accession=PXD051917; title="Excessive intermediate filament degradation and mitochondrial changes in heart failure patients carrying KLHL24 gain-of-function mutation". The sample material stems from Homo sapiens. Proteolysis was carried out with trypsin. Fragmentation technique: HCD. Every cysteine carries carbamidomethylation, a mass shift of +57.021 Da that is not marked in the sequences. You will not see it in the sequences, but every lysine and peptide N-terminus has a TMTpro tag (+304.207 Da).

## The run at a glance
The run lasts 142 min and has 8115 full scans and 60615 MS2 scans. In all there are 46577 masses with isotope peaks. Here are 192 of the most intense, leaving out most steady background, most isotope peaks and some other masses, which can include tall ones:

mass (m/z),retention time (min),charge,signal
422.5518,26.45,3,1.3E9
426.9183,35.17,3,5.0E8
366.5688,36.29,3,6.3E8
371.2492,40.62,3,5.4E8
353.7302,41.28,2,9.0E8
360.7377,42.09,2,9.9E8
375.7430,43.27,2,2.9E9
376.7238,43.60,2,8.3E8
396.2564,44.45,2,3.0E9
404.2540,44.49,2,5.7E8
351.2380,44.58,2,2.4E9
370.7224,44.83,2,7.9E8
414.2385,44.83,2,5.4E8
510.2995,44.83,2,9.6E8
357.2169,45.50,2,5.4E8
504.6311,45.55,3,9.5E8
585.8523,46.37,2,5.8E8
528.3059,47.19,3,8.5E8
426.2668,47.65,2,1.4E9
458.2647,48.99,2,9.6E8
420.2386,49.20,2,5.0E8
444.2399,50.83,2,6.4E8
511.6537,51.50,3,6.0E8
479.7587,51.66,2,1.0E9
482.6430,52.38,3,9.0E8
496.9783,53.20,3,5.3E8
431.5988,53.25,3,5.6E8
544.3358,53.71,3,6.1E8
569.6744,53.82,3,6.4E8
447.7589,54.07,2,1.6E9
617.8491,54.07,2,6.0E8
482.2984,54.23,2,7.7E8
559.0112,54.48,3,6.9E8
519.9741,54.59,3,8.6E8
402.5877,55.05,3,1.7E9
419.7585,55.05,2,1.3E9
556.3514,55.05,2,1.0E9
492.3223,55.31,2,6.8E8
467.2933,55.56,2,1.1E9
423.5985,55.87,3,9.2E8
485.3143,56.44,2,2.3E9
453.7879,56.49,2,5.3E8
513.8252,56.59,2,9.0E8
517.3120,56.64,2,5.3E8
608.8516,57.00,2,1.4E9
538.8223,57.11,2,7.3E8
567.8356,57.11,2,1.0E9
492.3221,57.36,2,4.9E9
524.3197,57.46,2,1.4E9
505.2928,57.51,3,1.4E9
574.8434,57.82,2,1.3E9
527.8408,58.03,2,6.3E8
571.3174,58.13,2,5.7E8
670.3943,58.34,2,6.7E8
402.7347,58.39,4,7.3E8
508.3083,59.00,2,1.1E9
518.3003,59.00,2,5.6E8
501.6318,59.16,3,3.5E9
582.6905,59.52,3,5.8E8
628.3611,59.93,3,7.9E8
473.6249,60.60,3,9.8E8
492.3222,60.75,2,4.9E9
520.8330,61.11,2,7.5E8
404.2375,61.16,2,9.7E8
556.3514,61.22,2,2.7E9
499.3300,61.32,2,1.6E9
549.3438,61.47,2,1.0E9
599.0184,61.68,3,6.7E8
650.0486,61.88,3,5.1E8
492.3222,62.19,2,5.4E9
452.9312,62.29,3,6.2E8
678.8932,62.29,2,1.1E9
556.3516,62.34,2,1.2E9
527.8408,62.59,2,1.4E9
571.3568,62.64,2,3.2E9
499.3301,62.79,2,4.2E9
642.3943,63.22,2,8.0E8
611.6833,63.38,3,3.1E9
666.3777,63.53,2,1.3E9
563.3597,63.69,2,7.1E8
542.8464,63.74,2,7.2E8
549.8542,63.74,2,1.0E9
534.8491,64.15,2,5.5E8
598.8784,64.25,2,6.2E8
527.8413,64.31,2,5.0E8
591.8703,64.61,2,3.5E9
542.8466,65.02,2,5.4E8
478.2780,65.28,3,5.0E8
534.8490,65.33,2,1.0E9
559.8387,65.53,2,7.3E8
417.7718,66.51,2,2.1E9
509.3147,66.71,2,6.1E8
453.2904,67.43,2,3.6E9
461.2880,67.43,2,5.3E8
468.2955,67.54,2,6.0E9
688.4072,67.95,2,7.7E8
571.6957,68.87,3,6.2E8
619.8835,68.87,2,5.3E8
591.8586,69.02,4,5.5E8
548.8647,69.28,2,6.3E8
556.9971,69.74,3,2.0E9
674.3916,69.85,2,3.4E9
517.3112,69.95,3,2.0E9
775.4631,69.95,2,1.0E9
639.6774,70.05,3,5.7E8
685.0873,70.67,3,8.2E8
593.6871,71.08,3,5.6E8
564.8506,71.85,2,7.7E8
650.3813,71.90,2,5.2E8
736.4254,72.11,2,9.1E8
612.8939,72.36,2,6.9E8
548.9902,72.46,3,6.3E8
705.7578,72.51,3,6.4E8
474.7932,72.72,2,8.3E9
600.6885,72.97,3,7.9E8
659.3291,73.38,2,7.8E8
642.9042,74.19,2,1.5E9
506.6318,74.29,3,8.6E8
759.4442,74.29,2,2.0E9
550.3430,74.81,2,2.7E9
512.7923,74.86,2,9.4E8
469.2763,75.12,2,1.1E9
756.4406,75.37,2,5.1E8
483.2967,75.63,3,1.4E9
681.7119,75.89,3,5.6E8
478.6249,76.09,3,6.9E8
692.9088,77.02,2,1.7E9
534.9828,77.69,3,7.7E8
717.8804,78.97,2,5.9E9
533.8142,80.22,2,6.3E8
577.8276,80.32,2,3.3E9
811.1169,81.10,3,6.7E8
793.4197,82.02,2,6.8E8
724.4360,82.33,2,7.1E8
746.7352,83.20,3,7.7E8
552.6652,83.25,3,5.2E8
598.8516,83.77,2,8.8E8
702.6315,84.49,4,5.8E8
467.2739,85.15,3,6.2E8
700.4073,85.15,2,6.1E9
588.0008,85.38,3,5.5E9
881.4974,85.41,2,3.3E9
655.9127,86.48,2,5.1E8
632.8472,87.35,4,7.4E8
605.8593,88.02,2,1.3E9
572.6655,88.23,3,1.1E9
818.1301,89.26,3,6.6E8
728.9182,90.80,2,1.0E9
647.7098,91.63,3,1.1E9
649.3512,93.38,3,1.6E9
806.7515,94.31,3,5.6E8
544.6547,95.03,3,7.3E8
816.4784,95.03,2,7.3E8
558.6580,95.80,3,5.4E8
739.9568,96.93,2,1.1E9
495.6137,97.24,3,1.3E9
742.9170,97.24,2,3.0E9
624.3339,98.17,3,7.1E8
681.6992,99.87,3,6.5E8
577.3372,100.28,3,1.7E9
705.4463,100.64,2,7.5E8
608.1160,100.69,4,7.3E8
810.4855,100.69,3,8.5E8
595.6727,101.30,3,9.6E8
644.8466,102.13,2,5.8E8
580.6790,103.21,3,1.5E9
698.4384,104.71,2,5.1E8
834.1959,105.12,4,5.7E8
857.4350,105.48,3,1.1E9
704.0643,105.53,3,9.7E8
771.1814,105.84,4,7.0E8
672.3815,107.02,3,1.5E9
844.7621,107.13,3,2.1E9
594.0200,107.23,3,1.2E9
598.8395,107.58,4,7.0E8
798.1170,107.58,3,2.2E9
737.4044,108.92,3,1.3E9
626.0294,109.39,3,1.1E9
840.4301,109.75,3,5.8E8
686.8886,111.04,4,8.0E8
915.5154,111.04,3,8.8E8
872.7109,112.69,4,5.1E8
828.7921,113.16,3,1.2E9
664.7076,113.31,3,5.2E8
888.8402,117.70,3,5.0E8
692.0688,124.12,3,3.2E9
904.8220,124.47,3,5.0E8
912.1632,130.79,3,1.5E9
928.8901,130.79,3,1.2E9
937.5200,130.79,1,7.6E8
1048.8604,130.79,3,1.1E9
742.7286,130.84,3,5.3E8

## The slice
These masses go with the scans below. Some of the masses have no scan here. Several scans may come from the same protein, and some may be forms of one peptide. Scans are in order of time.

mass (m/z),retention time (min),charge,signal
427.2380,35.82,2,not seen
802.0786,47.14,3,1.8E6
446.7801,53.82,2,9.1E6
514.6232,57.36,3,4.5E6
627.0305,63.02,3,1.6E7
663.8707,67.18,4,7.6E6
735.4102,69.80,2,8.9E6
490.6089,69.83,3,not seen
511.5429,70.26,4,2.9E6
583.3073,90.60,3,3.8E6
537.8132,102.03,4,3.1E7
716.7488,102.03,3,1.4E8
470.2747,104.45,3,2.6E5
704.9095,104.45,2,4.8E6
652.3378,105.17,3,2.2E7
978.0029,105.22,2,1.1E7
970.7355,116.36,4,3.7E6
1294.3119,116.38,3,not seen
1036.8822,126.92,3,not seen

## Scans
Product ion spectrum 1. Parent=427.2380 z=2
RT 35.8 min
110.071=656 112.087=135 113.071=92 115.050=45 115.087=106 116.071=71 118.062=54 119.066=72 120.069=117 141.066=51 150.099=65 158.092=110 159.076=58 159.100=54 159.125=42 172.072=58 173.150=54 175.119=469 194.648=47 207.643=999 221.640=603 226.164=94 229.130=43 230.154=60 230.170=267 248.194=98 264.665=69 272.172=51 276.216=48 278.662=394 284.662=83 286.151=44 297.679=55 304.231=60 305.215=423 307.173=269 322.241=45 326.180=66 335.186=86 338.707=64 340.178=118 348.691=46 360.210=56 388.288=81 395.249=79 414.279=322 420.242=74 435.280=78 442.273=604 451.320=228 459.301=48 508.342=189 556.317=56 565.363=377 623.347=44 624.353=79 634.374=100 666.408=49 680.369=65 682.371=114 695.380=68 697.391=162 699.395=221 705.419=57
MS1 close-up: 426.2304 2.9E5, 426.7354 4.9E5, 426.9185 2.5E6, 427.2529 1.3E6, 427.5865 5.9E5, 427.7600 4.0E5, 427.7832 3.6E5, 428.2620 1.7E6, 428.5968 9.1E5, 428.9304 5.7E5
Call: unidentified

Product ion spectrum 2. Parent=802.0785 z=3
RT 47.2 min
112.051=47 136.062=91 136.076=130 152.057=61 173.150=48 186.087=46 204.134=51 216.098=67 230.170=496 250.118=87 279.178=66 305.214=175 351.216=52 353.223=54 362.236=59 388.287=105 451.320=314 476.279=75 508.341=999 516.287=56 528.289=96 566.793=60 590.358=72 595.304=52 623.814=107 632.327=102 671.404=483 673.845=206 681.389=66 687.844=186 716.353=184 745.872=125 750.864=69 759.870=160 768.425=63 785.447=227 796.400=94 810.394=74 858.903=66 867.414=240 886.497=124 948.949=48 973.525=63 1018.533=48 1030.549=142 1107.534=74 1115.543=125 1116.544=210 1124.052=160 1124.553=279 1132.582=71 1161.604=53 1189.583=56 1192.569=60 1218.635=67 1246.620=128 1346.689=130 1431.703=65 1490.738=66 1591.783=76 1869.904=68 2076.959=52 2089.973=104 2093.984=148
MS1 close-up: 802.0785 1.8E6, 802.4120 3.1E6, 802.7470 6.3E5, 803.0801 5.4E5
Call: GNR[+14.0157]GSGGGGGGGGQGSTNYGK
Match probability: 0.80
Alternatives: other [0.20]
Source protein: Isoform 3 of Heterogeneous nuclear ribonucleoprotein A/B (HNRNPAB, Q99729-3), if the peptide is right
Fragment ions:
- imm. Y, 136.076
- int GQ, 186.087
- int TN, 216.098
- whole tag, 305.214
- b1, 362.236
- y1, 451.320
- b2, 476.279
- y2, 508.341
- b11^2, 566.793
- b12^2, 595.304
- b13^2, 623.814
- y3, 671.404
- b14^2, 687.844
- b15^2, 716.353
- b16^2, 759.870
- y4-17, 768.425
- y4, 785.447
- precursor-17^3, 796.400
- b17^2, 810.394
- b18-17^2, 858.903
- b18^2, 867.414
- y5, 886.497
- b19^2, 948.949
- y6, 973.525
- b9, 1018.533
- y7, 1030.549
- b11-17, 1115.543
- b11, 1132.582
- b13, 1246.620
- b15, 1431.703

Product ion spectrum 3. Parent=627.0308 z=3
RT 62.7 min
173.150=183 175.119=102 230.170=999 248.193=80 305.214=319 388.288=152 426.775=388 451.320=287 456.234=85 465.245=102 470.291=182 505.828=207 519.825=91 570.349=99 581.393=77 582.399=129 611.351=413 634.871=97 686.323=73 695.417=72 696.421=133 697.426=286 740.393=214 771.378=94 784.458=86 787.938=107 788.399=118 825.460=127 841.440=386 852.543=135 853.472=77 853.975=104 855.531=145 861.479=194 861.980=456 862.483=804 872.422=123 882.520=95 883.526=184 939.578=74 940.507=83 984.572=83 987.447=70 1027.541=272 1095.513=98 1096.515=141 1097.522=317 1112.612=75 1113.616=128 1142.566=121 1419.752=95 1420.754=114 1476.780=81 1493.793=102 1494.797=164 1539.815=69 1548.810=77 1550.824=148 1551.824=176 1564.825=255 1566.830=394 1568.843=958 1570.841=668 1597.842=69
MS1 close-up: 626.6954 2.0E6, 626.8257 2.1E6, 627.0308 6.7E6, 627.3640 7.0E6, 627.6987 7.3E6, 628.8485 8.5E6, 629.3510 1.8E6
Call: KDSVTECK
Match probability: 0.99
Source protein: A-kinase anchor protein SPHKAP (SPHKAP, Q2M3C7)
Fragment ions:
- whole tag, 305.214
- b2^2, 426.775
- y1, 451.320
- b3^2, 470.291
- b4^2, 519.825
- b5^2, 570.349
- y2, 611.351
- b6^2, 634.871
- y3, 740.393
- y4, 841.440
- b2, 852.543
- b3, 939.578
- y5, 940.507
- y6, 1027.541
- y7, 1142.566

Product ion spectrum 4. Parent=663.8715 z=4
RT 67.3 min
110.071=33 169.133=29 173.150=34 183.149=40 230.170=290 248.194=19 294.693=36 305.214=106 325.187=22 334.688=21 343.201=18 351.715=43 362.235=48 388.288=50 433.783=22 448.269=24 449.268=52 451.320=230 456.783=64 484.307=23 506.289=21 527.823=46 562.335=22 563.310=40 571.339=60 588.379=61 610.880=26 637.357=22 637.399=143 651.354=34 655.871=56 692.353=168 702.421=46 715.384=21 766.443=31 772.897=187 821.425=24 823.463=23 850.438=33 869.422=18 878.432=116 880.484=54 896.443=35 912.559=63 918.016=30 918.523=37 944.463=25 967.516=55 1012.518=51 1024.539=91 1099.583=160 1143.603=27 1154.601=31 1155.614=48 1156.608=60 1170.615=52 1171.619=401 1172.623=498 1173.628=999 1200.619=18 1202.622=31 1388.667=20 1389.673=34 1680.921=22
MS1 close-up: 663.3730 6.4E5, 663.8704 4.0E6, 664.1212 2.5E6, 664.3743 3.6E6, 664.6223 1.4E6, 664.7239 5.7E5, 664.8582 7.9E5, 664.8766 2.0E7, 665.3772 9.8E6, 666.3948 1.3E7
Call: KETSSCQDPVPINHK
Match probability: 0.99
Source protein: A-kinase anchor protein SPHKAP (SPHKAP, Q2M3C7)
Fragment ions:
- imm. H, 110.071
- y2^2, 294.693
- whole tag, 305.214
- int PIN, 325.187
- y3-17^2, 343.201
- y3^2, 351.715
- b2^2, 433.783
- y5-17^2, 448.269
- y1, 451.320
- y5^2, 456.783
- b3^2, 484.307
- b4^2, 527.823
- b5-18^2, 562.335
- b5^2, 571.339
- y2, 588.379
- b6^2, 651.354
- y3, 702.421
- b7^2, 715.384
- b8^2, 772.897
- b9^2, 821.425
- y5, 912.559
- b12-17^2, 967.516
- b13-17^2, 1024.539

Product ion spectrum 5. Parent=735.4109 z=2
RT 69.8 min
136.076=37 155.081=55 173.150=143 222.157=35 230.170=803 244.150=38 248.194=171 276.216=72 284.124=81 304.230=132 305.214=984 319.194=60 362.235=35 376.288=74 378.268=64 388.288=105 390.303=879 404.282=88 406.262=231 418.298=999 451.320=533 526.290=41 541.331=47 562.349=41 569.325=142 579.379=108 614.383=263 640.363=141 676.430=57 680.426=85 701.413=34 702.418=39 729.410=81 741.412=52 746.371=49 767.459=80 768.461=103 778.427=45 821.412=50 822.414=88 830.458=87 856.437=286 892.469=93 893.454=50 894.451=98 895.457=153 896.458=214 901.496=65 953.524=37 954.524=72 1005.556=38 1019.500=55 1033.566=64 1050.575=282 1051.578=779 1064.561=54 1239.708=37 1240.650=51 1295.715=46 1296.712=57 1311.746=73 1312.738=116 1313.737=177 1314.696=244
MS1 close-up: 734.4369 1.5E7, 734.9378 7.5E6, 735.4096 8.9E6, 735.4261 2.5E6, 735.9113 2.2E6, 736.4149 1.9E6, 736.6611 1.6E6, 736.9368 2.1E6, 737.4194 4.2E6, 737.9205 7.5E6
Call: TYATDYK
Match probability: 0.99
Source protein: Neutral amino acid transporter A (SLC1A4, P43007)
Fragment ions:
- imm. Y, 136.076
- whole tag, 305.214
- a1, 378.268
- b1, 406.262
- y1, 451.320
- a2, 541.331
- b2, 569.325
- y2, 614.383
- b3, 640.363
- y3, 729.410
- b4, 741.412
- y4, 830.458
- b5, 856.437
- y5, 901.496
- b6, 1019.500
- y6, 1064.561

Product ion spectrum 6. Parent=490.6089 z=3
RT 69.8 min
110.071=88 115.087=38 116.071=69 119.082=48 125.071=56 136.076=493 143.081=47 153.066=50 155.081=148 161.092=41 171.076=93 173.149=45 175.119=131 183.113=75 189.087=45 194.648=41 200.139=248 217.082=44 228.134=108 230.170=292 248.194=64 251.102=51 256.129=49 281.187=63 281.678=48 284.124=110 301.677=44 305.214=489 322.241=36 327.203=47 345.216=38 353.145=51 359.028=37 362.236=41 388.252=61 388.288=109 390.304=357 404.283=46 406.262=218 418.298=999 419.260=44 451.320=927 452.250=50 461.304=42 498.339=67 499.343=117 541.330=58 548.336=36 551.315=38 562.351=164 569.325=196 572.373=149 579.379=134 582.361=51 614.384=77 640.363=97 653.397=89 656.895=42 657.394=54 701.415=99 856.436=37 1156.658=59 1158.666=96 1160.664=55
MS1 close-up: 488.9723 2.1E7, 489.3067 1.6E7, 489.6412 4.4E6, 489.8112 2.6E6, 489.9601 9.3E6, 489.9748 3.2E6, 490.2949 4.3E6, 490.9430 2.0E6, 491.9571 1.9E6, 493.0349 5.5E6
Same neutral mass as scan 5, in a different charge state and at about the same time. Shared peaks include that scan's b1, b2, b3, b5, y1 and y2.
Call: TYATDYK
Match probability: 0.95
Source protein: Neutral amino acid transporter A (SLC1A4, P43007)
Fragment ions:
- imm. Y, 136.076
- whole tag, 305.214
- b1, 406.262
- y1, 451.320
- a2, 541.330
- b2-18, 551.315
- b2, 569.325
- y2, 614.384
- b3, 640.363
- b5, 856.436

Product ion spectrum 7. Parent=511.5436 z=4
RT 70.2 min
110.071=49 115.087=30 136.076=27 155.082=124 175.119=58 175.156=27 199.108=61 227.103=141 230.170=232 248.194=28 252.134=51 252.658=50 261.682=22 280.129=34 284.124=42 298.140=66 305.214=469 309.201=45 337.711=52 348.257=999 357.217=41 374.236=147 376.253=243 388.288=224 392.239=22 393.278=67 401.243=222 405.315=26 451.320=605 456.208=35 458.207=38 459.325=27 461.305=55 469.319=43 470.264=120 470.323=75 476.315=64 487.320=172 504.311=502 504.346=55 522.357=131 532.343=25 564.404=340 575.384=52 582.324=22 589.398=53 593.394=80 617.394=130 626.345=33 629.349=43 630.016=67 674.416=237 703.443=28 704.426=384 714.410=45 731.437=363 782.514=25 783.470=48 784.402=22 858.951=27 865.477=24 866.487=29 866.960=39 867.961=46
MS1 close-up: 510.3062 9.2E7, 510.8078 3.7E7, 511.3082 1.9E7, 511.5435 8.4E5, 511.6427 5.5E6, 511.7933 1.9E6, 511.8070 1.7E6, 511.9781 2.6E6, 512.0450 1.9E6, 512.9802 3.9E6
Call: no peptide assigned

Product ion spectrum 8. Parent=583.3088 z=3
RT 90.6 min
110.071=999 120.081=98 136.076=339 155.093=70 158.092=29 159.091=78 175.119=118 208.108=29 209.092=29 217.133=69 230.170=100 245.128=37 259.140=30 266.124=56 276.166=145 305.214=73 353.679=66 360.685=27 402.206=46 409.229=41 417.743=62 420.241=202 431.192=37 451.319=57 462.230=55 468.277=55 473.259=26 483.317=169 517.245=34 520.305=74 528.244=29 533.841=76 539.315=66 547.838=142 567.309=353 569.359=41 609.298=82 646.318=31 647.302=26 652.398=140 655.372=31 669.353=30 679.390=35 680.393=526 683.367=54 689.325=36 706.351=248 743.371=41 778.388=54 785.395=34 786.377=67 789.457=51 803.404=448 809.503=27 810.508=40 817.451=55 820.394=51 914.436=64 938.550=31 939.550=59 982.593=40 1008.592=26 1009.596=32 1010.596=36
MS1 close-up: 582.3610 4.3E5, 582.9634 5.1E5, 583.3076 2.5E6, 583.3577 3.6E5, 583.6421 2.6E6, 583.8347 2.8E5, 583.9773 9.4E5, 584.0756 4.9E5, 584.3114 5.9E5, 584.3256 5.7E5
Call: DFLHQPPFGETR
Match probability: 0.99
Source protein: Transmembrane protein 161A (TMEM161A, Q9NX61)
Fragment ions:
- imm. H, 110.071
- imm. F, 120.081
- y1-17, 158.092
- y1, 175.119
- int PF-28, 217.133
- int PF, 245.128
- y2-17, 259.140
- int HQ, 266.124
- y2, 276.166
- whole tag, 305.214
- y6^2, 353.679
- y7^2, 402.206
- b4^2, 409.229
- b1, 420.241
- int PFGE, 431.192
- y4, 462.230
- b5^2, 473.259
- int PPFGE, 528.244
- a2, 539.315
- b2, 567.309
- y5, 609.298
- a3, 652.398
- b3, 680.393
- y6-17, 689.325
- y6, 706.351
- y7-18, 785.395
- y7-17, 786.377
- a4, 789.457
- y7, 803.404
- b4, 817.451
- y8-17, 914.436

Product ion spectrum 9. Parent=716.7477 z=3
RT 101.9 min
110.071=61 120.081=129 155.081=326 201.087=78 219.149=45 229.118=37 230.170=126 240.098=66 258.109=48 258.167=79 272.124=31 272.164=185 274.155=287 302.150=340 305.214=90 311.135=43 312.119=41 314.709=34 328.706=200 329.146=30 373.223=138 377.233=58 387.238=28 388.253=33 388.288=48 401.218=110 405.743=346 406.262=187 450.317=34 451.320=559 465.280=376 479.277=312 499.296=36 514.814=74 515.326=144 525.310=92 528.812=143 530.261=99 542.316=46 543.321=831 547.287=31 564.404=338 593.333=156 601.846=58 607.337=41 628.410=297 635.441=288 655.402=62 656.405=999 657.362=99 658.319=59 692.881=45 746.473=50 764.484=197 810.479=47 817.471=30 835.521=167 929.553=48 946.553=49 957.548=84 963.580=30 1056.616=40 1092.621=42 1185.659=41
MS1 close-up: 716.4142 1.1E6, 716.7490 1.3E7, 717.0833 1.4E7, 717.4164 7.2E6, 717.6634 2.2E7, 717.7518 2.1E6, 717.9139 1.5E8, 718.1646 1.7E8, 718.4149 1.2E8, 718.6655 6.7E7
Call: THLPGFVEQAEALK
Match probability: 0.99
Source protein: Peroxiredoxin-5, mitochondrial (PRDX5, P30044)
Fragment ions:
- imm. H, 110.071
- imm. F, 120.081
- int PG, 155.081
- int AE, 201.087
- int VE, 229.118
- int EQ-18, 240.098
- int EQ, 258.109
- int AEA, 272.124
- b2^2, 272.164
- int PGF, 302.150
- whole tag, 305.214
- int EQA-18, 311.135
- b3^2, 328.706
- int EQA, 329.146
- b4^2, 377.233
- int PGFV, 401.218
- b5^2, 405.743
- b1, 406.262
- y1, 451.320
- b6^2, 479.277
- a2, 515.326
- b2-18, 525.310
- b7^2, 528.812
- int PGFVE, 530.261
- b2, 543.321
- y2, 564.404
- b8^2, 593.333
- a3, 628.410
- y3, 635.441
- b3, 656.405
- b9^2, 657.362
- int PGFVEQ, 658.319
- b10^2, 692.881
- y4-18, 746.473
- y4, 764.484
- b5, 810.479
- y5, 835.521
- a6, 929.553
- y6-17, 946.553
- b6, 957.548
- y6, 963.580
- b7, 1056.616
- y7, 1092.621
- b8, 1185.659

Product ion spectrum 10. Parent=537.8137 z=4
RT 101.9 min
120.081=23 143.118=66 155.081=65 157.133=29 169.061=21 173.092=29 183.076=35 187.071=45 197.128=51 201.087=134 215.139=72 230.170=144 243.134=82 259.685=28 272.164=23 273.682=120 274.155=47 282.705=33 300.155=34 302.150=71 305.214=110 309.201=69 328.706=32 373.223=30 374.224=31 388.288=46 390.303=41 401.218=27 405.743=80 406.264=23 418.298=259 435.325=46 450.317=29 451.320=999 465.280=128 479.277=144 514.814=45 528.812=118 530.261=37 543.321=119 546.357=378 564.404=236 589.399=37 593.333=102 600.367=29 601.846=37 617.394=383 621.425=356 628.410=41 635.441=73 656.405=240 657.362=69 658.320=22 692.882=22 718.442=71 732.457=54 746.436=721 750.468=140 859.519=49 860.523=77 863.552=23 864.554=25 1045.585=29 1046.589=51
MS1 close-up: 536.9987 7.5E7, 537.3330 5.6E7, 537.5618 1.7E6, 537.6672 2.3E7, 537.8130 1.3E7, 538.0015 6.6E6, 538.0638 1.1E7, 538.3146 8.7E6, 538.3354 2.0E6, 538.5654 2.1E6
The same neutral mass as scan 9, at another charge and at about the same time. Recurring here: scan 9's b6^2, b7^2, b8^2, b9^2, b10^2, y1, y2 and y3.
Call: THLPGFVEQAEALK
Match probability: 0.99
Source protein: Peroxiredoxin-5, mitochondrial (PRDX5, P30044)
Fragment ions:
- imm. F, 120.081
- b2^2, 272.164
- y2^2, 282.705
- int PGF, 302.150
- whole tag, 305.214
- b3^2, 328.706
- int PGFV, 401.218
- b5^2, 405.743
- b1, 406.264
- y1, 451.320
- b6^2, 479.277
- b7^2, 528.812
- int PGFVE, 530.261
- b2, 543.321
- y2, 564.404
- b8^2, 593.333
- a3, 628.410
- y3, 635.441
- b3, 656.405
- b9^2, 657.362
- int PGFVEQ, 658.320
- b10^2, 692.882
Probably co-isolated: LQAEIEGLK (3+), giving b2 546.357, b3 617.394, y3 621.425, b4 746.436, y4 750.468, b5 859.519, y5 863.552, b7 1045.585

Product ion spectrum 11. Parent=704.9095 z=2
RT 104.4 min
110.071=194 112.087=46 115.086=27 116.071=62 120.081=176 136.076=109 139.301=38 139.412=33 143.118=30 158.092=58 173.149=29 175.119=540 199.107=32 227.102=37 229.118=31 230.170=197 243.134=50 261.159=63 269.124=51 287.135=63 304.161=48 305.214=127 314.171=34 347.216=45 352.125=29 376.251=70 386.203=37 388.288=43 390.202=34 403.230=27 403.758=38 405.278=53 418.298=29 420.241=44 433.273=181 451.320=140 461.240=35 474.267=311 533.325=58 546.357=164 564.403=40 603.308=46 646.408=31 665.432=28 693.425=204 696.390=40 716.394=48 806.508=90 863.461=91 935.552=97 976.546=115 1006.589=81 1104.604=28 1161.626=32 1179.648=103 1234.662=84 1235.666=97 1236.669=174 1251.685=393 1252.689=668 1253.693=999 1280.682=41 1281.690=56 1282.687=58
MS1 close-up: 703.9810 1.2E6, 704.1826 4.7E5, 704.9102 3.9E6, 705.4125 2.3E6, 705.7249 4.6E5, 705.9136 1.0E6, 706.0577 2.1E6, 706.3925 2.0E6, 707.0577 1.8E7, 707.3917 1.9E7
Call: QLFLEAVER
Match probability: 0.99
Source protein: Transport and Golgi organization protein 2 homolog (TANGO2, Q6ICL3)
Fragment ions:
- imm. R-17, 112.087
- imm. F, 120.081
- y1-17, 158.092
- y1, 175.119
- y2-17, 287.135
- y2, 304.161
- whole tag, 305.214
- int LEA, 314.171
- y3-17, 386.203
- int FLE, 390.202
- y3, 403.230
- a1, 405.278
- b1, 433.273
- int FLEA, 461.240
- y4, 474.267
- b2, 546.357
- y5, 603.308
- a3, 665.432
- b3, 693.425
- precursor-17^2, 696.390
- y6, 716.394
- b4, 806.508
- y7, 863.461
- b5, 935.552
- y8, 976.546
- b6, 1006.589

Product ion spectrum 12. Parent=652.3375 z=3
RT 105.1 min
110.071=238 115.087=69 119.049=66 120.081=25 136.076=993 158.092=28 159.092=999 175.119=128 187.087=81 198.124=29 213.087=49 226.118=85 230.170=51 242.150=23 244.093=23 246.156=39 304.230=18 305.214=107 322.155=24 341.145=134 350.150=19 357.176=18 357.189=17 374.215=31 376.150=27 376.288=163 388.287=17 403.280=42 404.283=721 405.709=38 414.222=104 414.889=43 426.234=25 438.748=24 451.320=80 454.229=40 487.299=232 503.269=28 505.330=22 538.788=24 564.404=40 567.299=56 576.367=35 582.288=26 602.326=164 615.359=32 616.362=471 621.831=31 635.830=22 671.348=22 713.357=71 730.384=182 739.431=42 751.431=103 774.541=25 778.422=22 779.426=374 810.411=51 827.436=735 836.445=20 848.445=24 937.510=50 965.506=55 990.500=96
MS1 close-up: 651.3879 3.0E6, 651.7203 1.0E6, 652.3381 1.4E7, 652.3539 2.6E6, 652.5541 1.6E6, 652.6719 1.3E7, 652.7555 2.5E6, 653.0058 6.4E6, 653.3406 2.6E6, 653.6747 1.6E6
Call: VPDYWYPQDLQAR
Match probability: 0.99
Source protein: Glutathione S-transferase theta-1 (GSTT1, P30711)
Fragment ions:
- imm. Y, 136.076
- y1-17, 158.092
- imm. W, 159.092
- y1, 175.119
- int PQ-28, 198.124
- int PD, 213.087
- int PQ, 226.118
- int LQ, 242.150
- int QD, 244.093
- y2, 246.156
- whole tag, 305.214
- int YW-28, 322.155
- int PQD, 341.145
- int YW, 350.150
- int QDL, 357.176
- y3-17, 357.189
- y3, 374.215
- int PDY, 376.150
- a1, 376.288
- b1, 404.283
- y7-17^2, 405.709
- y7^2, 414.222
- int PQDL, 454.229
- y4, 487.299
- int PQDLQ, 582.288
- y5, 602.326
- b3, 616.362
- y6-17, 713.357
- y6, 730.384
- a4, 751.431
- b4, 779.426
- y7-17, 810.411
- y7, 827.436
- a5, 937.510
- b5, 965.506
- y8, 990.500

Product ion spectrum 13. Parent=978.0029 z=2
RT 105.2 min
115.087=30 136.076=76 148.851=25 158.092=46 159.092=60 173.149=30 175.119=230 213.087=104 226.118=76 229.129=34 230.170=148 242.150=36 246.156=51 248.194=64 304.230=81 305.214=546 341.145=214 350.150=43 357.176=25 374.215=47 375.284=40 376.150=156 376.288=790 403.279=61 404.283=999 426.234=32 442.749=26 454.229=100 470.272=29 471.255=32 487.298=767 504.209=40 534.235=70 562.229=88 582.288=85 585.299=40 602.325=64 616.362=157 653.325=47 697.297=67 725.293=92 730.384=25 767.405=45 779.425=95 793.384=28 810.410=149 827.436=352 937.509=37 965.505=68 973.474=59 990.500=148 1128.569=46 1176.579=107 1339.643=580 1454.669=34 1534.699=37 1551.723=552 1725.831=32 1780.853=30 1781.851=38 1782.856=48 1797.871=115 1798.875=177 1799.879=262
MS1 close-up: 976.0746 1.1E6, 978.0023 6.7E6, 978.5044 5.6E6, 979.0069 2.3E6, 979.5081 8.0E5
Same neutral mass as scan 12, at another charge and at about the same time. Shared peaks include scan 12's y1, y2, y3, y4, y5, y6, y7 and y8.
Call: VPDYWYPQDLQAR
Match probability: 0.99
Source protein: Glutathione S-transferase theta-1 (GSTT1, P30711)
Fragment ions:
- imm. Y, 136.076
- y1-17, 158.092
- imm. W, 159.092
- y1, 175.119
- int PD, 213.087
- int PQ, 226.118
- y2-17, 229.129
- int LQ, 242.150
- y2, 246.156
- whole tag, 305.214
- int PQD, 341.145
- int YW, 350.150
- int QDL, 357.176
- y3, 374.215
- int PDY, 376.150
- a1, 376.288
- b1, 404.283
- int PQDL, 454.229
- y4-17, 470.272
- y4, 487.298
- int YPQD, 504.209
- int PDYW, 562.229
- int PQDLQ, 582.288
- y5-17, 585.299
- y5, 602.325
- b3, 616.362
- int PQDLQA, 653.325
- int PDYWY, 725.293
- y6, 730.384
- b4, 779.425
- y7-17, 810.410
- y7, 827.436
- a5, 937.509
- b5, 965.505
- y8-17, 973.474
- y8, 990.500
- b6, 1128.569
- y9, 1176.579
- y10, 1339.643
- y11, 1454.669
- y12-17, 1534.699
- y12, 1551.723

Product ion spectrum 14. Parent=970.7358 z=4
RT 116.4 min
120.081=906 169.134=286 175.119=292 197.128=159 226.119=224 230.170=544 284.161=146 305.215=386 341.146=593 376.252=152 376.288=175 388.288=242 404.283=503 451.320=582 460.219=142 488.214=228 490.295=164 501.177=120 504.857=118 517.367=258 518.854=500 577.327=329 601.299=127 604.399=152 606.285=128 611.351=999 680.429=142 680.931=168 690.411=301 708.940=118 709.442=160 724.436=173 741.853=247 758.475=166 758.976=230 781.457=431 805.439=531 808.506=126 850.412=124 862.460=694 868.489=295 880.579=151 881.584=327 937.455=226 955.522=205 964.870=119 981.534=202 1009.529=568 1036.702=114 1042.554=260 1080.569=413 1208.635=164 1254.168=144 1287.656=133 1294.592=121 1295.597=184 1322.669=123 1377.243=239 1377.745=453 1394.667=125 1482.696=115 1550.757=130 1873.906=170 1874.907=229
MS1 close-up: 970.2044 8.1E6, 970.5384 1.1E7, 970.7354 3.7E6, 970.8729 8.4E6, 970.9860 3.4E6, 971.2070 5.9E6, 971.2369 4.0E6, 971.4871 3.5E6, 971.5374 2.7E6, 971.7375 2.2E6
Call: ANSLDGFAQNCPQDFLSVQPVSSASSSGLCK
Match probability: 0.99
Source protein: A-kinase anchor protein SPHKAP (SPHKAP, Q2M3C7)
Fragment ions:
- imm. F, 120.081
- int PV-28, 169.134
- int PV, 197.128
- int PQ, 226.119
- int PVS, 284.161
- whole tag, 305.215
- int PQD, 341.146
- b1, 376.252
- y1, 451.320
- int PQDF, 488.214
- b2, 490.295
- int CPQD, 501.177
- b3, 577.327
- int PQDFL, 601.299
- y2, 611.351
- b4, 690.411
- y3, 724.436
- y4, 781.457
- b5, 805.439
- b6, 862.460
- y5, 868.489
- y6, 955.522
- a7, 981.534
- b7, 1009.529
- y7, 1042.554
- b8, 1080.569
- b9, 1208.635
- y10, 1287.656
- b10, 1322.669
- b11, 1482.696
Probably co-isolated: VLSKPPEGVVSEVEMLSSQER (3+), giving y1 175.119, b2 517.367, b3 604.399, y5 606.285, y7 850.412, b4 1036.702, y11 1294.592

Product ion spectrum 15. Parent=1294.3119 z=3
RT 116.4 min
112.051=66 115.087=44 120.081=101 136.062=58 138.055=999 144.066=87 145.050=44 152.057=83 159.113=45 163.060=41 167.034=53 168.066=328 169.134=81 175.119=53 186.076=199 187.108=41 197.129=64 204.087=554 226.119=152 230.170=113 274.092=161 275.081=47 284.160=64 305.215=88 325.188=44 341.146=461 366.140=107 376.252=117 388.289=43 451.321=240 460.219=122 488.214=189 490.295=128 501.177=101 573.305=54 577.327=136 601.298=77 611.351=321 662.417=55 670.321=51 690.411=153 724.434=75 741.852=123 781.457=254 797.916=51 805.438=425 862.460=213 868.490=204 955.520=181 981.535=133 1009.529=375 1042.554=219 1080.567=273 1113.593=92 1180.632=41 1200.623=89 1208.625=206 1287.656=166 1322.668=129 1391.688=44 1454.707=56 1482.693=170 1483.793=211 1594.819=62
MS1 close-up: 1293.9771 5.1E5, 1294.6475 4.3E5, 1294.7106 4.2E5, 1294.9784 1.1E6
Call: ANSLDGFAQNCPQDFLSVQPVSSASSSGLCK isolated at M+1
Match probability: 0.99
Source protein: A-kinase anchor protein SPHKAP (SPHKAP, Q2M3C7)
Fragment ions:
- imm. F, 120.081
- int SV-28, 159.113
- int PV-28, 169.134
- int SV, 187.108
- int PV, 197.129
- int PQ, 226.119
- int NC, 275.081
- int PVS, 284.160
- whole tag, 305.215
- int VQP, 325.188
- int PQD, 341.146
- b1, 376.252
- y1, 451.321
- int PQDF, 488.214
- b2, 490.295
- int CPQD, 501.177
- b3, 577.327
- int PQDFL, 601.298
- y2, 611.351
- a4, 662.417
- b4, 690.411
- y3, 724.434
- y4, 781.457
- y13-17^2, 797.916
- b5, 805.438
- b6, 862.460
- y5, 868.490
- y6, 955.520
- a7, 981.535
- b7, 1009.529
- y7, 1042.554
- b8, 1080.567
- y8, 1113.593
- a9, 1180.632
- y9, 1200.623
- b9, 1208.625
- y10, 1287.656
- b10, 1322.668
- y23-18^2, 1391.688
- a11, 1454.707
- b11, 1482.693
- y13-17, 1594.819

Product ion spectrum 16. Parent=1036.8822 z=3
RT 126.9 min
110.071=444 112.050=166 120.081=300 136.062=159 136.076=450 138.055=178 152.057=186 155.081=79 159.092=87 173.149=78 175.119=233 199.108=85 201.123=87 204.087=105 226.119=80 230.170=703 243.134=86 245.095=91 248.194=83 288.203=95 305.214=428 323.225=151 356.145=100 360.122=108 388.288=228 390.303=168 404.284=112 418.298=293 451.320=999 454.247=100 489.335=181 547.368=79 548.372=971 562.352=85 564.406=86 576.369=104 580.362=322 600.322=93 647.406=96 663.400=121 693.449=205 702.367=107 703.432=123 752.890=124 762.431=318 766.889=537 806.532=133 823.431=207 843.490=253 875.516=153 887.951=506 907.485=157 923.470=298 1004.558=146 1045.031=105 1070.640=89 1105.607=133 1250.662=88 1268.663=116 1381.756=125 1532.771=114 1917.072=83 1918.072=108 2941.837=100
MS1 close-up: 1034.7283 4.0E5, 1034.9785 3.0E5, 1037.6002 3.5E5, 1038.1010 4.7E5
Call: IREYFGEFGEIEAIELPM[+15.9949]DPK isolated at M+1
Match probability: 0.85
Alternatives: IREYFGEFGEIEAIELP[+15.9949]MDPK isolated at M+1 [0.15]
Source protein: Isoform 3 of Heterogeneous nuclear ribonucleoprotein A/B (HNRNPAB, Q99729-3) (or a close relative)
Fragment ions under the best match:
- imm. F, 120.081
- imm. Y, 136.076
- int EI, 243.134
- int PM[+15.9949], 245.095
- whole tag, 305.214
- int PM[+15.9949]D, 360.122
- a1, 390.303
- b1, 418.298
- y1, 451.320
- y5^2, 454.247
- y2, 548.372
- b7^2, 600.322
- y3, 663.400
- b9^2, 702.367
- b10^2, 766.889
- b11^2, 823.431
- y5-64, 843.490
- b12^2, 887.951
- y5, 907.485
- b13^2, 923.470
- b10, 1532.771

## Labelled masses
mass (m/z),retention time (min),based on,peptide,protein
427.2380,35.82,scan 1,no label,-
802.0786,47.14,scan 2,GNR[+14.0157]GSGGGGGGGGQGSTNYGK (uncertain),"HNRNPAB, if the peptide is right"
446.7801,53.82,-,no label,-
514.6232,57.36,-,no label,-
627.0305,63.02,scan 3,KDSVTECK,SPHKAP
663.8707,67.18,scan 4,KETSSCQDPVPINHK,SPHKAP
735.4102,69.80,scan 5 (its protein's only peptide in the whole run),TYATDYK,SLC1A4 (rests on one peptide)
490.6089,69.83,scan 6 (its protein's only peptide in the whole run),TYATDYK,SLC1A4 (rests on one peptide)
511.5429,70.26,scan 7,no label,-
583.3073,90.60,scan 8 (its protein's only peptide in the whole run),DFLHQPPFGETR,TMEM161A (rests on one peptide)
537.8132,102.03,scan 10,THLPGFVEQAEALK,PRDX5
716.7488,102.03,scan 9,THLPGFVEQAEALK,PRDX5
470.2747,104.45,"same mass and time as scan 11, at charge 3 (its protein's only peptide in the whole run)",QLFLEAVER,TANGO2 (rests on one peptide)
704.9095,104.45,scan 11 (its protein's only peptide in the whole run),QLFLEAVER,TANGO2 (rests on one peptide)
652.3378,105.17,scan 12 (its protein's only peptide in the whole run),VPDYWYPQDLQAR,GSTT1 (rests on one peptide)
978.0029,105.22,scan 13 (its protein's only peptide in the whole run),VPDYWYPQDLQAR,GSTT1 (rests on one peptide)
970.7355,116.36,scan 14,ANSLDGFAQNCPQDFLSVQPVSSASSSGLCK,SPHKAP
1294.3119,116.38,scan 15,ANSLDGFAQNCPQDFLSVQPVSSASSSGLCK isolated at M+1,SPHKAP
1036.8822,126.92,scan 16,IREYFGEFGEIEAIELPM[+15.9949]DPK isolated at M+1 (site uncertain),HNRNPAB (or a close relative)

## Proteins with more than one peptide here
- Scans 3, 4, 14 and 15: 3 peptides of A-kinase anchor protein SPHKAP (SPHKAP, Q2M3C7). These scans cover residues 1257-1287, 1373-1380 and 1403-1417 of its 1700 residues.